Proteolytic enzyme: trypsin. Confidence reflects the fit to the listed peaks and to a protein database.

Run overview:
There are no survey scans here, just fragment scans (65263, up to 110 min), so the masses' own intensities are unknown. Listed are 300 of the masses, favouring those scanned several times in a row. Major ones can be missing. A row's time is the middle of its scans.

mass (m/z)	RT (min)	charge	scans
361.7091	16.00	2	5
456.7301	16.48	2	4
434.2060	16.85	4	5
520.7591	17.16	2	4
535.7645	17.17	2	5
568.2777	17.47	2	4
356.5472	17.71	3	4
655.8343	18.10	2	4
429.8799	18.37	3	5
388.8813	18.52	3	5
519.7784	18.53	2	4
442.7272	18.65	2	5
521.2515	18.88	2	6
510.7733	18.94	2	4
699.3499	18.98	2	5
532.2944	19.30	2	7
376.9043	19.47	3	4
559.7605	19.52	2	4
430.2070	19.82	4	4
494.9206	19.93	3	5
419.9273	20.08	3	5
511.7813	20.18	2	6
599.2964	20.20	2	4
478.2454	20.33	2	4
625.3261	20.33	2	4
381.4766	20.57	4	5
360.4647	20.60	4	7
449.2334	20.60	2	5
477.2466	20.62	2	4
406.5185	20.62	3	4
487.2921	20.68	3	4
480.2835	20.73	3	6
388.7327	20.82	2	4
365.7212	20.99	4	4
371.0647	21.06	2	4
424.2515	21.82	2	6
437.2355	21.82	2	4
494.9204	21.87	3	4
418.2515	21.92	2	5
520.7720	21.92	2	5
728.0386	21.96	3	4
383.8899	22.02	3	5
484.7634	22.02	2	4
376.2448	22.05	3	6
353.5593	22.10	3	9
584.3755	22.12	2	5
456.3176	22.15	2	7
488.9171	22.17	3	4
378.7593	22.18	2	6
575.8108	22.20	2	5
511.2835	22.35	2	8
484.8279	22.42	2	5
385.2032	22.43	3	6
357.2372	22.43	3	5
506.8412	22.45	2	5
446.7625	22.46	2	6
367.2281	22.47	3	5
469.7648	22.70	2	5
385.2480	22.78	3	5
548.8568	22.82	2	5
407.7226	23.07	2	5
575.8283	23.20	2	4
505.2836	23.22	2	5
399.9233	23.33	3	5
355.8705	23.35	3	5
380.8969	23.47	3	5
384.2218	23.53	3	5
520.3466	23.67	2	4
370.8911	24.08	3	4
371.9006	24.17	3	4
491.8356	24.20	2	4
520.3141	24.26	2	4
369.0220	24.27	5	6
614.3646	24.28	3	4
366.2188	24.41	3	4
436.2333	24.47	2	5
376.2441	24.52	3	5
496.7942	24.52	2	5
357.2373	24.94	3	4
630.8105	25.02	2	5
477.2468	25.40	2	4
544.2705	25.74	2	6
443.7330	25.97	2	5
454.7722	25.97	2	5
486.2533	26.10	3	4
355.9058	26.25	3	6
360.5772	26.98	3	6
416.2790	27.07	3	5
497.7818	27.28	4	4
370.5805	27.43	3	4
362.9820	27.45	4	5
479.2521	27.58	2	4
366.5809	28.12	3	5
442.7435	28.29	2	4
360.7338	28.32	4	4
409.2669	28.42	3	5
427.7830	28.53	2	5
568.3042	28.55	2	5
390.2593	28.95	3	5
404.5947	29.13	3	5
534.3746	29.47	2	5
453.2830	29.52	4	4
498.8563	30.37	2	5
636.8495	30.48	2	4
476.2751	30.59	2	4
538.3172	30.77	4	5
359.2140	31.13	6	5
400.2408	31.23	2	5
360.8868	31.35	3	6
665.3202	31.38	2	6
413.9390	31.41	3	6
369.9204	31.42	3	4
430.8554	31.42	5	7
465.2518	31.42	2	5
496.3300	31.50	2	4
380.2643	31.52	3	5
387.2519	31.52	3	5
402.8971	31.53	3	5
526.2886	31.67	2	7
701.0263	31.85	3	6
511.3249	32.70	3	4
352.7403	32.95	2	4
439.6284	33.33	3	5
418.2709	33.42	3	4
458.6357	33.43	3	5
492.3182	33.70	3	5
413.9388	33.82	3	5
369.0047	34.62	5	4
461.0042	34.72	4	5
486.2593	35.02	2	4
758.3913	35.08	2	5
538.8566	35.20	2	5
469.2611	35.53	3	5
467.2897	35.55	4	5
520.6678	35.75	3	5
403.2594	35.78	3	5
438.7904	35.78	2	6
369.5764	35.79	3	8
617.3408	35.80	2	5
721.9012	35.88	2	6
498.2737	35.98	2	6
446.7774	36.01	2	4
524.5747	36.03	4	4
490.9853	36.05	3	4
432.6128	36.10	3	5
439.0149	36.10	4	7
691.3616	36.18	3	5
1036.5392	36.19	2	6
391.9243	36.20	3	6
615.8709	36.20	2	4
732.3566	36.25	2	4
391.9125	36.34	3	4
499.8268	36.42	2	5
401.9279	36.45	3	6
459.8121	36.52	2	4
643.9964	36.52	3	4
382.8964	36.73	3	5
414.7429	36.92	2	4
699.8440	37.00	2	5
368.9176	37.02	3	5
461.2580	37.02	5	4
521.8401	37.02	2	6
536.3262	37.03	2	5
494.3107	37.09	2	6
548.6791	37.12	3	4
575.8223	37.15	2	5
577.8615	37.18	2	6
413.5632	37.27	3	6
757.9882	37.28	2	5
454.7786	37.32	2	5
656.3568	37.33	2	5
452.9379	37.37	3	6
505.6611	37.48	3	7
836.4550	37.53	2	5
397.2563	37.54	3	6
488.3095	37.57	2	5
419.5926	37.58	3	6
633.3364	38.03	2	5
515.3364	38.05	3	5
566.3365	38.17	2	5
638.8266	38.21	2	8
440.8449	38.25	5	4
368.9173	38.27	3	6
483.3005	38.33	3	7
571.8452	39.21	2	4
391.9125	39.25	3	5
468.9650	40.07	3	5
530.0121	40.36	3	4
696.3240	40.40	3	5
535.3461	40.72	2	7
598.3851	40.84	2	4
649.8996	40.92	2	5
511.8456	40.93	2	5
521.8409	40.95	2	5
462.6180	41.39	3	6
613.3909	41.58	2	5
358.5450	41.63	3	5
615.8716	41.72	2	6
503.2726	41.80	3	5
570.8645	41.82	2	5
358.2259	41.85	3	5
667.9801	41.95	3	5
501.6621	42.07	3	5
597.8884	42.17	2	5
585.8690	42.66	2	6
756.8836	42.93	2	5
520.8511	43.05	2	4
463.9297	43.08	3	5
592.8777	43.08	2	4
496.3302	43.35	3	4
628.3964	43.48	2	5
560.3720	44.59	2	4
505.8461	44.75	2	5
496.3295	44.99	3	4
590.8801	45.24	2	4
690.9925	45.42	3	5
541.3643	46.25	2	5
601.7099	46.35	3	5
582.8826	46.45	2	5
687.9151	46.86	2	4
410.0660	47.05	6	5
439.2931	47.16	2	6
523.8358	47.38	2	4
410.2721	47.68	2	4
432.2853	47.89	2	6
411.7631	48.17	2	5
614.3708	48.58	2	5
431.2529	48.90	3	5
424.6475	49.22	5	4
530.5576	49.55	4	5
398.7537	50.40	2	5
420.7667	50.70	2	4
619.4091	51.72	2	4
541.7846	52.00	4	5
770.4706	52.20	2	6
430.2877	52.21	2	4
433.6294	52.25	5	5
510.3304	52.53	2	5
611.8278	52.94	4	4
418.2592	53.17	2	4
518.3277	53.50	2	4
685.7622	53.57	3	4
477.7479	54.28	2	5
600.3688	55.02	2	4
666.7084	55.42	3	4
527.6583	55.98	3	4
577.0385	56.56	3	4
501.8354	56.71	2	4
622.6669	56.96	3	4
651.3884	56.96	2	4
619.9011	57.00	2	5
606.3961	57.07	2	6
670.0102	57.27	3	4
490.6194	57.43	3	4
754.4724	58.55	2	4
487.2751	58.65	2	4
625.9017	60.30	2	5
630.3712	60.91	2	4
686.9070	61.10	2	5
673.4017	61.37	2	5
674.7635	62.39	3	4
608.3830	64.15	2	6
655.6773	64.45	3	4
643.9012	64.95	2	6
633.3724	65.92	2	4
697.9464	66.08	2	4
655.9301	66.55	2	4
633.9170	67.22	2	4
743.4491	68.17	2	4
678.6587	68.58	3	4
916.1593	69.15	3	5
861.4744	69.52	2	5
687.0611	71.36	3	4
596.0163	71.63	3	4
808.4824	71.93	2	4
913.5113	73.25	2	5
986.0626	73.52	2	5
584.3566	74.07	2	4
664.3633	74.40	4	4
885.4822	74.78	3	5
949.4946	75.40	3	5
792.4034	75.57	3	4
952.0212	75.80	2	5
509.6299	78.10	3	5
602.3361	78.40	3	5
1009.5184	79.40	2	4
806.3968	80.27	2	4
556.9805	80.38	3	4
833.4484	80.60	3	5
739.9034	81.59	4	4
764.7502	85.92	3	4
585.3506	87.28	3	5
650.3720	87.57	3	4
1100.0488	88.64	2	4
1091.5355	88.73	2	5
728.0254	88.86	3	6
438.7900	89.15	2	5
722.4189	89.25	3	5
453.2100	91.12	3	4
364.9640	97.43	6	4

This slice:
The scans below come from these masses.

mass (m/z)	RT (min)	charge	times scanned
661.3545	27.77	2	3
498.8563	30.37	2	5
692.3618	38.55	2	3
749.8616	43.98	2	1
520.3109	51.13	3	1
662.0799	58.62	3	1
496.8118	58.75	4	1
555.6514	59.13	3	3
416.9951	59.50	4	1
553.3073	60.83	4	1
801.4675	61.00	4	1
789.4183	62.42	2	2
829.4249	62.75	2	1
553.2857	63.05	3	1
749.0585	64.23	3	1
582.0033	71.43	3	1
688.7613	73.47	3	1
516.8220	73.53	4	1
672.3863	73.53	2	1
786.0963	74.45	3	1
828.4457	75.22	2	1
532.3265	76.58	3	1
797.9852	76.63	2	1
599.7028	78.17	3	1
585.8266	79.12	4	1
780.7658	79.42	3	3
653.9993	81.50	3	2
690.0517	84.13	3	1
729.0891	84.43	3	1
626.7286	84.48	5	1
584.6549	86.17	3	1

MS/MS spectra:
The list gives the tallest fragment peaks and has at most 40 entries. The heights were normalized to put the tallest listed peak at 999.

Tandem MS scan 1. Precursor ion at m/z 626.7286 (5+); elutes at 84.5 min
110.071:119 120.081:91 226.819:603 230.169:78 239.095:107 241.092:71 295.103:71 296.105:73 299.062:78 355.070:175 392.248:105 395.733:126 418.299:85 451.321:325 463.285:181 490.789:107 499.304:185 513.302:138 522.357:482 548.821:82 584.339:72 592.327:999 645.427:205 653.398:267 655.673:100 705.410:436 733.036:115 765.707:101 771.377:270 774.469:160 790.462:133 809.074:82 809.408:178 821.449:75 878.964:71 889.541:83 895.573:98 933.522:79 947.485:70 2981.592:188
Best candidate: [+304.2071]-SAELLDTMAHDYRQLYQHMAK[+304.2071], 99%
Ions assigned: 451.321 = y1 +K[+304.2071]; 522.357 = y2 +A; 653.398 = y3 +M; 790.462 = y4 +H; 395.733 = y4(2+); 821.449 = y10(2+); 878.964 = y11(2+) +D; 947.485 = y12(2+) +H; 655.673 = y13(3+) +A; 733.036 = y15(3+) +TM; 771.377 = y16(3+) +D; 809.074 = y17(3+) +L; 392.248 = b1 +[+304.2071]-S; 463.285 = b2 +A; 592.327 = b3 +E; 705.410 = b4 +L; 933.522 = b6 +LD; 110.071 = imm H; 809.408 = y17(3+)+i

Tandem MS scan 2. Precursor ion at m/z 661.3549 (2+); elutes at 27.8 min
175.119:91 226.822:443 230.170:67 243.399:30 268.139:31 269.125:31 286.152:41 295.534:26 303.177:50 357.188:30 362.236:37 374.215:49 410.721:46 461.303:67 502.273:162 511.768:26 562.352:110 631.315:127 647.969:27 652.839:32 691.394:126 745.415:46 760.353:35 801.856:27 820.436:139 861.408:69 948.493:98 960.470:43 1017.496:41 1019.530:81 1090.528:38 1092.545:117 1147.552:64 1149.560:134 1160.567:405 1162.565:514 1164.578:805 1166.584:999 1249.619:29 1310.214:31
Best candidate: [+304.2071]-GVTQ[+0.9840]EQAQR, 99%
Ions assigned: 175.119 = y1 +R; 303.177 = y2 +Q; 374.215 = y3 +A; 502.273 = y4 +Q; 631.315 = y5 +E; 760.353 = y6 +Q[+0.9840]; 861.408 = y7 +T; 960.470 = y8 +V; 362.236 = b1 +[+304.2071]-G; 461.303 = b2 +V; 562.352 = b3 +T; 691.394 = b4 +Q[+0.9840]; 820.436 = b5 +E; 948.493 = b6 +Q; 1019.530 = b7 +A; 286.152 = y2-17; 357.188 = y3-17; 652.839 = precursor-17(2+)

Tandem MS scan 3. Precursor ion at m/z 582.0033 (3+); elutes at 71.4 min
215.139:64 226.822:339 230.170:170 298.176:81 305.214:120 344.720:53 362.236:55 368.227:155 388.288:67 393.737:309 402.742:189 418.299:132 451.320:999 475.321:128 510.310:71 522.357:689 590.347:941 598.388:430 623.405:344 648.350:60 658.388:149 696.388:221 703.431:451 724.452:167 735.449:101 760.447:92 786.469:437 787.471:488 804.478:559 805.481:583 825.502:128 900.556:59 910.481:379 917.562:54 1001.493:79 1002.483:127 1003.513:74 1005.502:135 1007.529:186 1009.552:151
Best candidate: [+304.2071]-LYDVDVHFK[+304.2071], 99%
Ions assigned: 451.320 = y1 +K[+304.2071]; 598.388 = y2 +F; 735.449 = y3 +H; 368.227 = y3(2+); 418.299 = b1 +[+304.2071]-L; 696.388 = b3 +YD; 910.481 = b5 +VD; 1009.552 = b6 +V; 305.214 = intact tag
Probably co-isolated: [+304.2071]-GLDITITTTAK[+304.2071], charge 3, m/z 581.36; its peaks: 475.321 = b2; 522.357 = y2; 590.347 = b3; 623.405 = y3; 703.431 = b4; 724.452 = y4; 804.478 = b5; 825.502 = y5; 917.562 = b6

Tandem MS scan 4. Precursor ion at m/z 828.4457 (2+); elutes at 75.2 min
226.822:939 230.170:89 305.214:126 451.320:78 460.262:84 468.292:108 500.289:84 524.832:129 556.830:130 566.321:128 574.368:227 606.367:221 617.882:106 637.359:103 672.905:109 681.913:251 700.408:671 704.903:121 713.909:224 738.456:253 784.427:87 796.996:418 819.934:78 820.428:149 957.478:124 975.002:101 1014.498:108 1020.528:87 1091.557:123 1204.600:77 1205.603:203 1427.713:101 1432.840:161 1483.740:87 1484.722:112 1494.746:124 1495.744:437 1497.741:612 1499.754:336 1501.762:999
Best candidate: [+304.2071]-FNAFGDGVAQLGR, 90%
Ions assigned: 700.408 = y7; 1204.600 = y12; 566.321 = b2 +[+304.2071]-FN; 637.359 = b3 +A; 784.427 = b4 +F; 819.934 = precursor-17(2+); 305.214 = intact tag; 820.428 = precursor-17(2+)+i

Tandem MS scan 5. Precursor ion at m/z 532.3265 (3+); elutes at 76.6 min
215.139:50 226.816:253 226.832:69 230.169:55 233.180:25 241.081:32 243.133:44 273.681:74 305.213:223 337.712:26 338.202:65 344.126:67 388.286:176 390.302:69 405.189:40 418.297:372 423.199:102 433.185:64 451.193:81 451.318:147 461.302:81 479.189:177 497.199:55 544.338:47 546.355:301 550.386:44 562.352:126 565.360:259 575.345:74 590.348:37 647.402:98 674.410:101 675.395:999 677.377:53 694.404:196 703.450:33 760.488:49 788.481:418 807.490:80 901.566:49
Best candidate: [+304.2071]-IQELLEK[+304.2071]N, 85% or [+304.2071]-GVVDLLENK[+304.2071], 10%
The fragments do not clearly separate these candidates.
Ions assigned for the leading candidate: 565.360 = y2 +K[+304.2071]N; 694.404 = y3 +E; 807.490 = y4 +L; 418.297 = b1 +[+304.2071]-I; 546.355 = b2 +Q; 675.395 = b3 +E; 788.481 = b4 +L; 901.566 = b5 +L; 677.377 = y3-17; 390.302 = a1; 647.402 = a3; 760.488 = a4; 215.139 = int(EL-28); 243.133 = int(EL); 544.338 = int(EK[+304.2071]-18); 562.352 = int(EK[+304.2071]); 305.213 = intact tag

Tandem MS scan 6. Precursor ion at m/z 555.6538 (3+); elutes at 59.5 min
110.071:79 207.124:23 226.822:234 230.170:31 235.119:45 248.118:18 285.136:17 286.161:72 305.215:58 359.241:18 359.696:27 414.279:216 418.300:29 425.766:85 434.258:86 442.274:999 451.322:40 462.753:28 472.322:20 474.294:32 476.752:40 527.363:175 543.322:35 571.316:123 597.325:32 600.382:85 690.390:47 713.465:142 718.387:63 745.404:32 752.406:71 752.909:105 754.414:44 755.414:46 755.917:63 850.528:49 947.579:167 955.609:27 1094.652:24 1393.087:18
Best candidate: [+304.2071]-EHFPHLQIIAR, 99%
Ions assigned: 359.241 = y3 +IAR; 472.322 = y4 +I; 600.382 = y5 +Q; 713.465 = y6 +L; 850.528 = y7 +H; 425.766 = y7(2+); 947.579 = y8 +P; 474.294 = y8(2+); 1094.652 = y9 +F; 434.258 = b1 +[+304.2071]-E; 571.316 = b2 +H; 286.161 = b2(2+); 718.387 = b3 +F; 359.696 = b3(2+); 476.752 = b5(2+) +PH; 597.325 = b7(2+) +LQ; 543.322 = a2; 690.390 = a3; 110.071 = imm H; 305.215 = intact tag

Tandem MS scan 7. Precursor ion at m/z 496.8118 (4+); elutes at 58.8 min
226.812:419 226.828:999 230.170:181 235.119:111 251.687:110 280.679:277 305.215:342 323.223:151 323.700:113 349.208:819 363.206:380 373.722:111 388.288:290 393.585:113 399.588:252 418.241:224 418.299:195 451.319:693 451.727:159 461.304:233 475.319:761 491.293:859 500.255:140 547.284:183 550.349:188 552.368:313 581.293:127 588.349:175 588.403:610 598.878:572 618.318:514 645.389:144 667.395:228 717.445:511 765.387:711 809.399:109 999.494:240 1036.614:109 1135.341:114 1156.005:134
Best candidate: [+304.2071]-LGIEAPK[+304.2071]DTK[+304.2071], 99%
Ions assigned: 451.319 = y1 +K[+304.2071]; 552.368 = y2 +T; 667.395 = y3 +D; 550.349 = y4(2+) +K[+304.2071]; 598.878 = y5(2+) +P; 399.588 = y5(3+); 418.299 = b1 +[+304.2071]-L; 475.319 = b2 +G; 588.403 = b3 +I; 717.445 = b4 +E; 645.389 = int(PK[+304.2071]D); 305.215 = intact tag
Probably co-isolated: [+304.2071]-WPHFAEATAR, charge 3, m/z 497.27; its peaks: 418.241 = y4; 547.284 = y5; 588.349 = b2; 618.318 = y6; 765.387 = y7; 999.494 = y9

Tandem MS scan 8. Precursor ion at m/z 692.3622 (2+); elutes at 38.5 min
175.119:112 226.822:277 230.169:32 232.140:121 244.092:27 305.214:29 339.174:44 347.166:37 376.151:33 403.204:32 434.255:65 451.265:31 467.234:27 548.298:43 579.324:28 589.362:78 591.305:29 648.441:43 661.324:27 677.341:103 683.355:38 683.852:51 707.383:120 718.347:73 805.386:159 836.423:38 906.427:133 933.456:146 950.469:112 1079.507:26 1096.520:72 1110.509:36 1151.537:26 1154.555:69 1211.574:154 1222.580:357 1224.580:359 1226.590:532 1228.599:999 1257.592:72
Best candidate: [+304.2071]-ENEQQYIR, 99%
Ions assigned: 175.119 = y1 +R; 451.265 = y3 +YI; 579.324 = y4 +Q; 707.383 = y5 +Q; 836.423 = y6 +E; 950.469 = y7 +N; 434.255 = b1 +[+304.2071]-E; 548.298 = b2 +N; 677.341 = b3 +E; 933.456 = b5 +QQ; 1096.520 = b6 +Y; 683.355 = precursor-18(2+); 683.852 = precursor-17(2+); 305.214 = intact tag

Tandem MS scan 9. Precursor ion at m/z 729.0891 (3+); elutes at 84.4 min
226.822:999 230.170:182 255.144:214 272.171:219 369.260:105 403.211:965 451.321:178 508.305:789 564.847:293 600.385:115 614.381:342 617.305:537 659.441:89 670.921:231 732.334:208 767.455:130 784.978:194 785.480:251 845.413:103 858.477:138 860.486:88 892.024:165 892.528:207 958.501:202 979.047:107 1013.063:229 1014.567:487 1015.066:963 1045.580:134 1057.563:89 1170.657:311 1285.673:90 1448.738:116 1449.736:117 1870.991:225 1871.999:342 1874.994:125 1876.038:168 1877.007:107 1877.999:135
Best candidate: [+304.2071]-K[+304.2071]YDLVLLDVDMPR, 50% or [+304.2071]-K[+304.2071]YDLVILDVDMPR, 50%
I/L variants: identical fragment masses.
Ions assigned for the leading candidate: 272.171 = y2 +PR; 403.211 = y3 +M; 617.305 = y5 +VD; 732.334 = y6 +D; 845.413 = y7 +L; 958.501 = y8 +L; 1057.563 = y9 +V; 1170.657 = y10 +L; 1285.673 = y11 +D; 1448.738 = y12 +Y; 369.260 = b1(2+) +[+304.2071]-K[+304.2071]; 508.305 = b3(2+) +YD; 564.847 = b4(2+) +L; 614.381 = b5(2+) +V; 670.921 = b6(2+) +L; 784.978 = b8(2+) +LD; 892.024 = b10(2+) +VD; 255.144 = y2-17; 785.480 = b8(2+)+i; 892.528 = b10(2+)+i; 1449.736 = y12+i

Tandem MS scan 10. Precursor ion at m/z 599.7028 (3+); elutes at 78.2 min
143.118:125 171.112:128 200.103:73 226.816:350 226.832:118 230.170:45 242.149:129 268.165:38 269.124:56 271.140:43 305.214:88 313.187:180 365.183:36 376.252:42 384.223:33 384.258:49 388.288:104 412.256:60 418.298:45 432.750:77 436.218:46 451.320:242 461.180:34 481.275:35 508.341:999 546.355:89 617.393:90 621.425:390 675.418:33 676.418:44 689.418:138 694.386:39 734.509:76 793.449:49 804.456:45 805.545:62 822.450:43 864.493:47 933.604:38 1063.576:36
Best candidate: AVAAVNGPIAQALIGK[+304.2071], 50% or AVAAVNGPIAQAILGK[+304.2071], 50%
I/L variants: identical fragment masses.
Ions assigned for the leading candidate: 451.320 = y1 +K[+304.2071]; 508.341 = y2 +G; 621.425 = y3 +I; 734.509 = y4 +L; 805.545 = y5 +A; 933.604 = y6 +Q; 171.112 = b2 +AV; 242.149 = b3 +A; 313.187 = b4 +A; 412.256 = b5 +V; 793.449 = b9; 864.493 = b10 +A; 143.118 = a2; 384.258 = a5; 200.103 = int(AQ); 268.165 = int(GPI); 269.124 = int(NGP); 271.140 = int(VNG); 384.223 = int(IAQA); 481.275 = int(PIAQA); 305.214 = intact tag

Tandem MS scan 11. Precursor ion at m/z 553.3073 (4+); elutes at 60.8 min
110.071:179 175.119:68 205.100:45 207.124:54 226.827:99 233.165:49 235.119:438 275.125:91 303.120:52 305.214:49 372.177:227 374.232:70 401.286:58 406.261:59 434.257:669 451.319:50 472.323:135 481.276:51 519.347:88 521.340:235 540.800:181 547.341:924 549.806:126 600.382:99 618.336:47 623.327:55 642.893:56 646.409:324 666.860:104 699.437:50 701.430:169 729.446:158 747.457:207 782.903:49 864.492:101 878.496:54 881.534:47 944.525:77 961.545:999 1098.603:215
Best candidate: [+304.2071]-ELVTMPHHPYTQALIR, 99%
Ions assigned: 175.119 = y1 +R; 401.286 = y3 +LI; 472.323 = y4 +A; 600.382 = y5 +Q; 701.430 = y6 +T; 864.492 = y7 +Y; 961.545 = y8 +P; 481.276 = y8(2+); 1098.603 = y9 +H; 549.806 = y9(2+); 618.336 = y10(2+) +H; 666.860 = y11(2+) +P; 782.903 = y13(2+) +TM; 434.257 = b1 +[+304.2071]-E; 547.341 = b2 +L; 646.409 = b3 +V; 747.457 = b4 +T; 878.496 = b5 +M; 944.525 = y8-17; 540.800 = y9-18(2+); 729.446 = b4-18; 406.261 = a1; 519.347 = a2; 207.124 = int(PH-28); 235.119 = int(PH); 275.125 = int(HH); 372.177 = int(PHH); 110.071 = imm H; 305.214 = intact tag

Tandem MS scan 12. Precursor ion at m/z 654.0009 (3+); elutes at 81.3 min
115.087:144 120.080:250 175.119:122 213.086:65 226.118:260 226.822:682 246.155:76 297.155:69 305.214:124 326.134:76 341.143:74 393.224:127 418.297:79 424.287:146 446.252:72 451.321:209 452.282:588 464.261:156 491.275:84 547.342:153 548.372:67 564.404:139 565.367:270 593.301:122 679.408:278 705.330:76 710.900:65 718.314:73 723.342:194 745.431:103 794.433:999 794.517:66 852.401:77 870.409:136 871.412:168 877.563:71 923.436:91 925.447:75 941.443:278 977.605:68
Best candidate: none found

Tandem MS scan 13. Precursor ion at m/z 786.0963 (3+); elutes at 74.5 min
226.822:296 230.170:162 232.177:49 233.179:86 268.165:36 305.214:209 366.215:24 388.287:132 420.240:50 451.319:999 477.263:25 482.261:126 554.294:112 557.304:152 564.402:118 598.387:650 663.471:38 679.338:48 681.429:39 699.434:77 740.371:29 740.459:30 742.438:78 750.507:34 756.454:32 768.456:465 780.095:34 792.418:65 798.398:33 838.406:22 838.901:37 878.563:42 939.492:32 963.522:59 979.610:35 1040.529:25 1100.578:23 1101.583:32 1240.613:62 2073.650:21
Best candidate: [+304.2071]-DGW[+15.9949]LFTAEHTQSVLK[+304.2071], 90%
Ions assigned: 451.319 = y1 +K[+304.2071]; 564.402 = y2 +L; 663.471 = y3 +V; 750.507 = y4 +S; 878.563 = y5 +Q; 979.610 = y6 +T; 420.240 = b1 +[+304.2071]-D; 477.263 = b2 +G; 679.338 = b3 +W[+15.9949]; 792.418 = b4 +L; 939.492 = b5 +F; 1040.529 = b6 +T; 1240.613 = b8 +AE; 838.406 = b12-18(2+); 838.901 = b12-17(2+); 780.095 = precursor-18(3+); 305.214 = intact tag

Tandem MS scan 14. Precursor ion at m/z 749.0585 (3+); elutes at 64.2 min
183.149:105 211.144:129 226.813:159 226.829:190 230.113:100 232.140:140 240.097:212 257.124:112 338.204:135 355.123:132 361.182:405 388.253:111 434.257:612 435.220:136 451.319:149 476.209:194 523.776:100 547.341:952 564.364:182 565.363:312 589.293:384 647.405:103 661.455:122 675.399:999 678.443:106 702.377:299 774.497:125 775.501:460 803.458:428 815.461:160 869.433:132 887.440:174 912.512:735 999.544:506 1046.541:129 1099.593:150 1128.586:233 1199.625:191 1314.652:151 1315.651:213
Best candidate: [+304.2071]-ELQQQDAESPLIIDEGR, 99%
Ions assigned: 232.140 = y2 +GR; 361.182 = y3 +E; 476.209 = y4 +D; 589.293 = y5 +I; 702.377 = y6 +I; 815.461 = y7 +L; 912.512 = y8 +P; 999.544 = y9 +S; 1128.586 = y10 +E; 1199.625 = y11 +A; 1314.652 = y12 +D; 434.257 = b1 +[+304.2071]-E; 547.341 = b2 +L; 675.399 = b3 +Q; 803.458 = b4 +Q; 1046.541 = b6 +QD; 1315.651 = b9-18; 647.405 = a3; 183.149 = int(PL-28); 211.144 = int(PL); 257.124 = int(QQ)

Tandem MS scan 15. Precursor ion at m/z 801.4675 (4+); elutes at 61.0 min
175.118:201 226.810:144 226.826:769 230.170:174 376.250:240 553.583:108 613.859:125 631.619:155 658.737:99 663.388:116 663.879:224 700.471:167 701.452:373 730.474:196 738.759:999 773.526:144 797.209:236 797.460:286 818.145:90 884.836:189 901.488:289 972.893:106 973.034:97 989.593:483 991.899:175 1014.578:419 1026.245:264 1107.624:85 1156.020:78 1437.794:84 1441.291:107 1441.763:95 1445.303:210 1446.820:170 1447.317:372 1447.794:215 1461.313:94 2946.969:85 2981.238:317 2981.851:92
Best candidate: unidentified

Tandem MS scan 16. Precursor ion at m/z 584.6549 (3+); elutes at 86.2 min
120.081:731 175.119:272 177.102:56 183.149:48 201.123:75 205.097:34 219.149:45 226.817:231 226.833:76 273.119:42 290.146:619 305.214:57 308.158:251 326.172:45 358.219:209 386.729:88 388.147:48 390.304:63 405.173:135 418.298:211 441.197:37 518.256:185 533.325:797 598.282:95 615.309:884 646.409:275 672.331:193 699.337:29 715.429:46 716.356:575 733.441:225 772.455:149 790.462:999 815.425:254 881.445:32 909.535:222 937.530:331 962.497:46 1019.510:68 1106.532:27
Best candidate: [+304.2071]-LDLSGFVTPLDDR, 99%
Ions assigned: 175.119 = y1 +R; 290.146 = y2 +D; 405.173 = y3 +D; 518.256 = y4 +L; 615.309 = y5 +P; 308.158 = y5(2+); 716.356 = y6 +T; 815.425 = y7 +V; 962.497 = y8 +F; 1019.510 = y9 +G; 418.298 = b1 +[+304.2071]-L; 533.325 = b2 +D; 646.409 = b3 +L; 733.441 = b4 +S; 790.462 = b5 +G; 937.530 = b6 +F; 273.119 = y2-17; 388.147 = y3-17; 598.282 = y5-17; 699.337 = y6-17; 715.429 = b4-18; 772.455 = b5-18; 390.304 = a1; 909.535 = a6; 177.102 = int(GF-28); 201.123 = int(LS); 205.097 = int(GF); 326.172 = int(PLD); 441.197 = int(PLDD); 120.081 = imm F; 305.214 = intact tag

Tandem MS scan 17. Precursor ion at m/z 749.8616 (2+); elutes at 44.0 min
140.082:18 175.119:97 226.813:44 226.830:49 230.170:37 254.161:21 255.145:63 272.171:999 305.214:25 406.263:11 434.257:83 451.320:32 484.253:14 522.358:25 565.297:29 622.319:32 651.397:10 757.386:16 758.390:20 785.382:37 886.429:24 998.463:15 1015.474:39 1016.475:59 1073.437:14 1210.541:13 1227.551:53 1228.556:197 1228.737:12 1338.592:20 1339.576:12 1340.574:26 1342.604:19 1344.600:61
Best candidate: [+304.2071]-EMGYTEPDPR, 99%
Ions assigned: 175.119 = y1 +R; 272.171 = y2 +P; 484.253 = y4 +PD; 434.257 = b1 +[+304.2071]-E; 565.297 = b2 +M; 622.319 = b3 +G; 785.382 = b4 +Y; 886.429 = b5 +T; 1015.474 = b6 +E; 1227.551 = b8 +PD; 254.161 = y2-18; 255.145 = y2-17; 406.263 = a1; 757.386 = a4; 305.214 = intact tag

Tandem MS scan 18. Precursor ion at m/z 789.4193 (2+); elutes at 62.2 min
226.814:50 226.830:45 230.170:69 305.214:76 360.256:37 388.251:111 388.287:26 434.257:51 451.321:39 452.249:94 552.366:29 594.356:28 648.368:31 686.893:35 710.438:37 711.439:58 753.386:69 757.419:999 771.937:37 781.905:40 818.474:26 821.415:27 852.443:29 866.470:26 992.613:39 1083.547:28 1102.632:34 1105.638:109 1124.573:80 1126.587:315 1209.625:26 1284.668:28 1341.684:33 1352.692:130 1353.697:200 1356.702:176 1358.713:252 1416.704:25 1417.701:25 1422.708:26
Best candidate: [+304.2071]-M[+15.9949]PYIGLTGSYR, 90%
Ions assigned: 753.386 = y7; 866.470 = y8 +I; 1126.587 = y10 +PY; 452.249 = b1 +[+304.2071]-M[+15.9949]; 648.368 = b3-64; 818.474 = b5-64; 757.419 = precursor-64(2+); 305.214 = intact tag

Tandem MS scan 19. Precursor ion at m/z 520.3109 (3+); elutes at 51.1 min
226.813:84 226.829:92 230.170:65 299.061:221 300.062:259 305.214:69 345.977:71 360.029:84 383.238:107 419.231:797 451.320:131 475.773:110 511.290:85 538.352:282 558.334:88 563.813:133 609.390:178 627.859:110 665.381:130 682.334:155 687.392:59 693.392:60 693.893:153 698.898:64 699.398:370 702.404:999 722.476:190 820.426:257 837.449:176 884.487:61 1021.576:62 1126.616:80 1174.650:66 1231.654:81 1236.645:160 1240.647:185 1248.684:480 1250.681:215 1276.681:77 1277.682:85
Best candidate: [+304.2071]-RNFDLASK[+304.2071], 99%
Ions assigned: 451.320 = y1 +K[+304.2071]; 538.352 = y2 +S; 609.390 = y3 +A; 722.476 = y4 +L; 837.449 = b4; 419.231 = b4(2+); 475.773 = b5(2+) +L; 1021.576 = b6 +A; 511.290 = b6(2+); 558.334 = b2-17; 820.426 = b4-17; 305.214 = intact tag

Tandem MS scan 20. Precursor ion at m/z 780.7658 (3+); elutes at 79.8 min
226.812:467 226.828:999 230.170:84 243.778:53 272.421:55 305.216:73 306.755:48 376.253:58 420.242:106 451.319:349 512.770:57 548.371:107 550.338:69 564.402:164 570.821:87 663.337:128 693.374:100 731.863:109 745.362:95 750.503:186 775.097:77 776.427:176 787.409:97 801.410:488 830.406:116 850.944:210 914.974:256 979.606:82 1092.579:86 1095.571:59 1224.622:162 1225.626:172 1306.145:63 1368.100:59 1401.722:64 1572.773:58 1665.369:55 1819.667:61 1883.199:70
Against scan 13, the neutral mass is about 15.99 Da lighter. Shared peaks include that scan's b1, y1, y2, y4 and y6. Shifted by that mass: scan 13's b3 to 663.337, b4 to 776.427, b8 to 1224.622.
Best candidate: [+304.2071]-DGWLFTAEHTQSVLK[+304.2071], 99%
Ions assigned: 451.319 = y1 +K[+304.2071]; 564.402 = y2 +L; 750.503 = y4 +SV; 979.606 = y6 +TQ; 420.242 = b1 +[+304.2071]-D; 663.337 = b3 +GW; 776.427 = b4 +L; 1095.571 = b7 +FTA; 1224.622 = b8 +E; 731.863 = b10(2+) +HT; 1572.773 = b11-18; 830.406 = b12-18(2+); 775.097 = precursor-17(3+); 305.216 = intact tag; 1225.626 = b8+i

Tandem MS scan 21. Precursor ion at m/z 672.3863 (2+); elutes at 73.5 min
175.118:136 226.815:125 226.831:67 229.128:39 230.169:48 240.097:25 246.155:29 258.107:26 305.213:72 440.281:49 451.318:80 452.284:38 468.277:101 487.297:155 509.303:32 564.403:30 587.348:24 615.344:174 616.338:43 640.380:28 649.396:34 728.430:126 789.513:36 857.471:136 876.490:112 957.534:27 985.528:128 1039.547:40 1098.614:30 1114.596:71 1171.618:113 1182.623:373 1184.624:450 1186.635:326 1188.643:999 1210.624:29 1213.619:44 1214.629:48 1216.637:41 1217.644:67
Best candidate: [+304.2071]-YFIEQIAR, 99%
Ions assigned: 175.118 = y1 +R; 246.155 = y2 +A; 487.297 = y4 +QI; 616.338 = y5 +E; 876.490 = y7 +FI; 468.277 = b1 +[+304.2071]-Y; 615.344 = b2 +F; 728.430 = b3 +I; 857.471 = b4 +E; 985.528 = b5 +Q; 1098.614 = b6 +I; 229.128 = y2-17; 440.281 = a1; 587.348 = a2; 957.534 = a5; 305.213 = intact tag

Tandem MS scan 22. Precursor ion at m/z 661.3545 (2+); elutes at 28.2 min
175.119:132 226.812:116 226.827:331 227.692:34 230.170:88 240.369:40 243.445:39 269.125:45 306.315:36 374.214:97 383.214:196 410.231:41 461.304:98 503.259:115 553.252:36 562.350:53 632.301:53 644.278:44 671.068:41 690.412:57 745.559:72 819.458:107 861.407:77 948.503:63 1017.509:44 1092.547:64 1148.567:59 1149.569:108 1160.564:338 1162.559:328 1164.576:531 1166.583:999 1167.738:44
Same precursor as scan 2 and at about the same time. A modification may sit on another residue here, which would move the fragments between the two sites. The peaks in common include that scan's b2, b3, b6, y1, y3 and y7.
Best candidate: [+304.2071]-GVTQEQ[+0.9840]AQR, 98%
Ions assigned: 175.119 = y1 +R; 374.214 = y3 +AQ; 503.259 = y4 +Q[+0.9840]; 632.301 = y5 +E; 861.407 = y7 +TQ; 461.304 = b2 +[+304.2071]-GV; 562.350 = b3 +T; 690.412 = b4 +Q; 819.458 = b5 +E; 948.503 = b6 +Q[+0.9840]

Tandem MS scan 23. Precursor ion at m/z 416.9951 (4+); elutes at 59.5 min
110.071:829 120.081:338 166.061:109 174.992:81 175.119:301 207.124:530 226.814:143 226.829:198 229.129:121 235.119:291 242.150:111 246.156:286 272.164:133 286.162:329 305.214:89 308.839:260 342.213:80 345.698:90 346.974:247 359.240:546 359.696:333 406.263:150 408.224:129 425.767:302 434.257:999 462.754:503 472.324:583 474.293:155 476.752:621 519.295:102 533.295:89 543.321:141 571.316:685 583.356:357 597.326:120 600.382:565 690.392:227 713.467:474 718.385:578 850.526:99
The same neutral mass as scan 6, in a different charge state and at about the same time. Recurring here: that scan's b7(2+), y3, y4, y5, y6, y7, y7(2+) and y8(2+).
Best candidate: [+304.2071]-EHFPHLQIIAR, 99%
Ions assigned: 175.119 = y1 +R; 246.156 = y2 +A; 359.240 = y3 +I; 472.324 = y4 +I; 600.382 = y5 +Q; 713.467 = y6 +L; 850.526 = y7 +H; 425.767 = y7(2+); 474.293 = y8(2+) +P; 434.257 = b1 +[+304.2071]-E; 571.316 = b2 +H; 286.162 = b2(2+); 718.385 = b3 +F; 359.696 = b3(2+); 408.224 = b4(2+) +P; 476.752 = b5(2+) +H; 533.295 = b6(2+) +L; 597.326 = b7(2+) +Q; 229.129 = y2-17; 342.213 = y3-17; 583.356 = y5-17; 406.263 = a1; 543.321 = a2; 690.392 = a3; 207.124 = int(PH-28); 235.119 = int(PH); 242.150 = int(LQ); 110.071 = imm H; 120.081 = imm F; 305.214 = intact tag

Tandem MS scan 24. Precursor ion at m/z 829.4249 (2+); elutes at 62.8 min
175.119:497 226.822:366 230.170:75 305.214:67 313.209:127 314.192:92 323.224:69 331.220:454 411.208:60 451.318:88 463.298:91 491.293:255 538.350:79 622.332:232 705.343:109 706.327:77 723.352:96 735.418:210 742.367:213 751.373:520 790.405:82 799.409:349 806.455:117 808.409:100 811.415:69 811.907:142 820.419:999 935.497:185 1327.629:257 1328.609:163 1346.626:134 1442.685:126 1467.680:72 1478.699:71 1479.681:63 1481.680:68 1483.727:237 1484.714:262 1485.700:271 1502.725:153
Best candidate: [+304.2071]-WMIAEGYGDRR, 99%
Ions assigned: 175.119 = y1 +R; 331.220 = y2 +R; 723.352 = y6; 491.293 = b1 +[+304.2071]-W; 622.332 = b2 +M; 735.418 = b3 +I; 806.455 = b4 +A; 935.497 = b5 +E; 1327.629 = b9; 1483.727 = b10 +R; 742.367 = b10(2+); 313.209 = y2-18; 314.192 = y2-17; 705.343 = y6-18; 706.327 = y6-17; 463.298 = a1; 820.419 = precursor-18(2+); 305.214 = intact tag

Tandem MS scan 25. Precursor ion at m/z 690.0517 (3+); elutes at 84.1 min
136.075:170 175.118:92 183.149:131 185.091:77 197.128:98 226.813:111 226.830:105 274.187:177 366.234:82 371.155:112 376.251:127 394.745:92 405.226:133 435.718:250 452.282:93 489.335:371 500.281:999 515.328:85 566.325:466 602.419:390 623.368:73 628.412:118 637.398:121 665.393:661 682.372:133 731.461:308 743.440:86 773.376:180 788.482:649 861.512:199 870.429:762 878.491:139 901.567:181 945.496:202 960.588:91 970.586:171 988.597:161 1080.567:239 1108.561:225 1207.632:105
Best candidate: [+304.2071]-FNVPVVYSDDIVLQR, 99%
Ions assigned: 175.118 = y1 +R; 515.328 = y4 +VLQ; 628.412 = y5 +I; 743.440 = y6 +D; 945.496 = y8 +SD; 1108.561 = y9 +Y; 1207.632 = y10 +V; 452.282 = b1 +[+304.2071]-F; 566.325 = b2 +N; 665.393 = b3 +V; 861.512 = b5 +PV; 960.588 = b6 +V; 637.398 = a3; 136.075 = imm Y
Probably co-isolated: [+304.2071]-ALLEGLSPLPSADPEVR, charge 3, m/z 690.06; its peaks: 274.187 = y2; 489.335 = b2; 500.281 = y4; 602.419 = b3; 731.461 = b4; 773.376 = y7; 788.482 = b5; 870.429 = y8; 901.567 = b6; 988.597 = b7; 1080.567 = y10

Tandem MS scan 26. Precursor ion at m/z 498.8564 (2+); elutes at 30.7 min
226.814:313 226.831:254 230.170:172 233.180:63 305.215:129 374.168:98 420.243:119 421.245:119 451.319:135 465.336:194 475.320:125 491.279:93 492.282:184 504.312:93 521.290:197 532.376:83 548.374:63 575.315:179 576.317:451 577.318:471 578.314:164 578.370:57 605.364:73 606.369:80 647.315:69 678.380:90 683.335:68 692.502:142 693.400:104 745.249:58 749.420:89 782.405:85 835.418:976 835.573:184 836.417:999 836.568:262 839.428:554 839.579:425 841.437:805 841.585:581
Best candidate: none found

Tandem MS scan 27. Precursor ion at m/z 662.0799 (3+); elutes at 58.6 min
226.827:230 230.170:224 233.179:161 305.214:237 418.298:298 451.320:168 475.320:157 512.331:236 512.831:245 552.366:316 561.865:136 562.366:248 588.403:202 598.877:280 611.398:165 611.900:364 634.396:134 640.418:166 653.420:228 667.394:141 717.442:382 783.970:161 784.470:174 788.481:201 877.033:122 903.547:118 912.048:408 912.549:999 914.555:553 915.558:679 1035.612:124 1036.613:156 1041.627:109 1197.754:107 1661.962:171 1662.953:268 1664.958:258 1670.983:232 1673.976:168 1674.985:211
Same neutral mass as scan 7, at another charge and at about the same time. Shared peaks include scan 7's b1, b2, b3, b4, y1, y2, y3 and y5(2+).
Best candidate: [+304.2071]-LGIEAPK[+304.2071]DTK[+304.2071], 99%
Ions assigned: 451.320 = y1 +K[+304.2071]; 552.366 = y2 +T; 667.394 = y3 +D; 598.877 = y5(2+) +PK[+304.2071]; 634.396 = y6(2+) +A; 783.970 = y9(2+) +GIE; 418.298 = b1 +[+304.2071]-L; 475.320 = b2 +G; 588.403 = b3 +I; 717.442 = b4 +E; 788.481 = b5 +A; 305.214 = intact tag; 784.470 = y9(2+)+i

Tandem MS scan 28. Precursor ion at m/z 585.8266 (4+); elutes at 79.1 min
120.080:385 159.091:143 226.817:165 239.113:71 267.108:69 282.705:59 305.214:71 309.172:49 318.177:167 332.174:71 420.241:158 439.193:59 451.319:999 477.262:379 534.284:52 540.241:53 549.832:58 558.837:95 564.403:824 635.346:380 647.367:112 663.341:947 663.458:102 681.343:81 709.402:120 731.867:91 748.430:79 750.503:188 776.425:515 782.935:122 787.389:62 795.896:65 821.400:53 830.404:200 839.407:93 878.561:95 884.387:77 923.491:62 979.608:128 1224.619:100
The same neutral mass as scan 20, at another charge. Recurring here: scan 20's b3, b4, b8, b10(2+), y1, y2, y4 and y6.
Best candidate: [+304.2071]-DGWLFTAEHTQSVLK[+304.2071], 99%
Ions assigned: 451.319 = y1 +K[+304.2071]; 564.403 = y2 +L; 282.705 = y2(2+); 750.503 = y4 +SV; 878.561 = y5 +Q; 979.608 = y6 +T; 558.837 = y7(2+) +H; 709.402 = y10(2+) +TAE; 782.935 = y11(2+) +F; 420.241 = b1 +[+304.2071]-D; 477.262 = b2 +G; 663.341 = b3 +W; 776.425 = b4 +L; 923.491 = b5 +F; 1224.619 = b8 +TAE; 681.343 = b9(2+) +H; 731.867 = b10(2+) +T; 795.896 = b11(2+) +Q; 839.407 = b12(2+) +S; 549.832 = y7-18(2+); 787.389 = b11-17(2+); 830.404 = b12-18(2+); 635.346 = a3; 748.430 = a4; 239.113 = int(HT); 267.108 = int(EH); 439.193 = int(TAEH); 120.080 = imm F; 159.091 = imm W; 305.214 = intact tag

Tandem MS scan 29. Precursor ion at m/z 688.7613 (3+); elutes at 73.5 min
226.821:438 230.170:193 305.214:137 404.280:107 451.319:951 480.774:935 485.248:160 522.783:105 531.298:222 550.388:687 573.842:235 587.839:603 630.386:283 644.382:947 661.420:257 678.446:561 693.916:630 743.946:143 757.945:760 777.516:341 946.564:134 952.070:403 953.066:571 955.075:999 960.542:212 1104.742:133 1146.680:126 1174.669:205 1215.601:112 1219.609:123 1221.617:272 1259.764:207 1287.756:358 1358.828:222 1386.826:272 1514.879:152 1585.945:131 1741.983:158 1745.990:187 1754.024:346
Best candidate: [+304.2071]-VLRDGDTLLVQVK[+304.2071], 99%
Ions assigned: 451.319 = y1 +K[+304.2071]; 550.388 = y2 +V; 678.446 = y3 +Q; 777.516 = y4 +V; 404.280 = b1 +[+304.2071]-V; 960.542 = b6; 480.774 = b6(2+); 531.298 = b7(2+) +T; 1174.669 = b8 +L; 587.839 = b8(2+); 1287.756 = b9 +L; 644.382 = b9(2+); 1386.826 = b10 +V; 693.916 = b10(2+); 1514.879 = b11 +Q; 757.945 = b11(2+); 661.420 = y3-17; 522.783 = b7-17(2+); 1146.680 = a8; 1259.764 = a9; 1358.828 = a10; 305.214 = intact tag

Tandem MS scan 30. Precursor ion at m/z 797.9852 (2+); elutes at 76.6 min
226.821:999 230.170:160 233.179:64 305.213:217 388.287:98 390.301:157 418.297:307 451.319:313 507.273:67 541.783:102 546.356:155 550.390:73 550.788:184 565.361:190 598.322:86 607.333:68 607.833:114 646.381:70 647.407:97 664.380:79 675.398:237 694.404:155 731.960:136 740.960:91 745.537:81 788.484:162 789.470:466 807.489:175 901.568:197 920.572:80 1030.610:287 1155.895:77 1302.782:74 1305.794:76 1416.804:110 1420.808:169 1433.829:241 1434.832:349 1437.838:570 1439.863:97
The same neutral mass as scan 5, at another charge and at about the same time. Recurring here: scan 5's b1, b2, b3, b4, b5, y2, y3 and y4.
Best candidate: [+304.2071]-IQELLEK[+304.2071]N, 98%
Ions assigned: 565.361 = y2 +K[+304.2071]N; 694.404 = y3 +E; 807.489 = y4 +L; 920.572 = y5 +L; 418.297 = b1 +[+304.2071]-I; 546.356 = b2 +Q; 675.398 = b3 +E; 788.484 = b4 +L; 901.568 = b5 +L; 1030.610 = b6 +E; 731.960 = b7(2+) +K[+304.2071]; 390.301 = a1; 647.407 = a3; 789.470 = precursor-17(2+); 305.213 = intact tag

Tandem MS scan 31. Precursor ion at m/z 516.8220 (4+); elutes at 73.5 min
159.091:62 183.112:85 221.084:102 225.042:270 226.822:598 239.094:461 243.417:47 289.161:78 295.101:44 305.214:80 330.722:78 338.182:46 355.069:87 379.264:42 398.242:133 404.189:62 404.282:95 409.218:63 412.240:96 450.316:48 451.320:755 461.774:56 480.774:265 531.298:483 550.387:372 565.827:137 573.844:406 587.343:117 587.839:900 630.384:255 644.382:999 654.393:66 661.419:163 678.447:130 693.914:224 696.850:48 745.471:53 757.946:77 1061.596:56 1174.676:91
The same neutral mass as scan 29, at another charge and at about the same time. Recurring here: scan 29's b8, b8(2+), b9(2+), b10(2+), b11(2+), y1, y2 and y3.
Best candidate: [+304.2071]-VLRDGDTLLVQVK[+304.2071], 99%
Ions assigned: 451.320 = y1 +K[+304.2071]; 550.387 = y2 +V; 678.447 = y3 +Q; 404.282 = b1 +[+304.2071]-V; 480.774 = b6(2+); 1061.596 = b7 +T; 531.298 = b7(2+); 1174.676 = b8 +L; 587.839 = b8(2+); 644.382 = b9(2+) +L; 693.914 = b10(2+) +V; 757.946 = b11(2+) +Q; 661.419 = y3-17; 630.384 = y9-17(2+); 305.214 = intact tag

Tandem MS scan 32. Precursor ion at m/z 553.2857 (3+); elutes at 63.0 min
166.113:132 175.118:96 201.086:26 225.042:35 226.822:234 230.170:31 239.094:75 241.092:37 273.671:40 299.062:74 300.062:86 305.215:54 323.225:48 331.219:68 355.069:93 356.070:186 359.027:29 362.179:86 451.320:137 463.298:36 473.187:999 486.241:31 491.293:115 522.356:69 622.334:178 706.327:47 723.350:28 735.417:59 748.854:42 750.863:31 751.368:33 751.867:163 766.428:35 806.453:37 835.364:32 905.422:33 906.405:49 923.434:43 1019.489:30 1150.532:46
The same neutral mass as scan 24, in a different charge state and at about the same time. Shared peaks include scan 24's b1, b2, b3, b4, y1, y2 and y6.
Best candidate: [+304.2071]-WMIAEGYGDRR, 99%
Ions assigned: 175.118 = y1 +R; 331.219 = y2 +R; 166.113 = y2(2+); 723.350 = y6; 362.179 = y6(2+); 923.434 = y8 +AE; 491.293 = b1 +[+304.2071]-W; 622.334 = b2 +M; 735.417 = b3 +I; 806.453 = b4 +A; 486.241 = y4-17; 706.327 = y6-17; 835.364 = y7-17; 905.422 = y8-18; 906.405 = y8-17; 1019.489 = y9-17; 1150.532 = y10-17; 463.298 = a1; 305.215 = intact tag

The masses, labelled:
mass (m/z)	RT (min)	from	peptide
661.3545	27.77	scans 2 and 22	[+304.2071]-GVTQ[+0.9840]EQAQR
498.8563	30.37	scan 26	unassigned
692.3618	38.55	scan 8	[+304.2071]-ENEQQYIR
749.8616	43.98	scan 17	[+304.2071]-EMGYTEPDPR
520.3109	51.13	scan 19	[+304.2071]-RNFDLASK[+304.2071]
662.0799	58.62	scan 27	[+304.2071]-LGIEAPK[+304.2071]DTK[+304.2071]
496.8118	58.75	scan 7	[+304.2071]-LGIEAPK[+304.2071]DTK[+304.2071]
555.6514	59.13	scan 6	[+304.2071]-EHFPHLQIIAR
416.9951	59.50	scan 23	[+304.2071]-EHFPHLQIIAR
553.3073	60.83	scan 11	[+304.2071]-ELVTMPHHPYTQALIR
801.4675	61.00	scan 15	unassigned
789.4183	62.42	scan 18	[+304.2071]-M[+15.9949]PYIGLTGSYR
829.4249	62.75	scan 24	[+304.2071]-WMIAEGYGDRR
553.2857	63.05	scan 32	[+304.2071]-WMIAEGYGDRR
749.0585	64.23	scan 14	[+304.2071]-ELQQQDAESPLIIDEGR
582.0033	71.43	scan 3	[+304.2071]-LYDVDVHFK[+304.2071]
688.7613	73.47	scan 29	[+304.2071]-VLRDGDTLLVQVK[+304.2071]
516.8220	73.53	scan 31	[+304.2071]-VLRDGDTLLVQVK[+304.2071]
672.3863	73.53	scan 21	[+304.2071]-YFIEQIAR
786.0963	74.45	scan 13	[+304.2071]-DGW[+15.9949]LFTAEHTQSVLK[+304.2071]
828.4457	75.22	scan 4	[+304.2071]-FNAFGDGVAQLGR
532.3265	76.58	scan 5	[+304.2071]-IQELLEK[+304.2071]N
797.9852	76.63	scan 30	[+304.2071]-IQELLEK[+304.2071]N
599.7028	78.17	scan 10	AVAAVNGPIAQALIGK[+304.2071] (I or L uncertain)
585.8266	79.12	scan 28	[+304.2071]-DGWLFTAEHTQSVLK[+304.2071]
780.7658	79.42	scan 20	[+304.2071]-DGWLFTAEHTQSVLK[+304.2071]
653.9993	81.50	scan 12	unassigned
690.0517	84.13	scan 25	[+304.2071]-FNVPVVYSDDIVLQR
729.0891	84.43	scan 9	[+304.2071]-K[+304.2071]YDLVLLDVDMPR (I or L uncertain)
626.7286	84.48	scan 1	[+304.2071]-SAELLDTMAHDYRQLYQHMAK[+304.2071]
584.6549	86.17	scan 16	[+304.2071]-LDLSGFVTPLDDR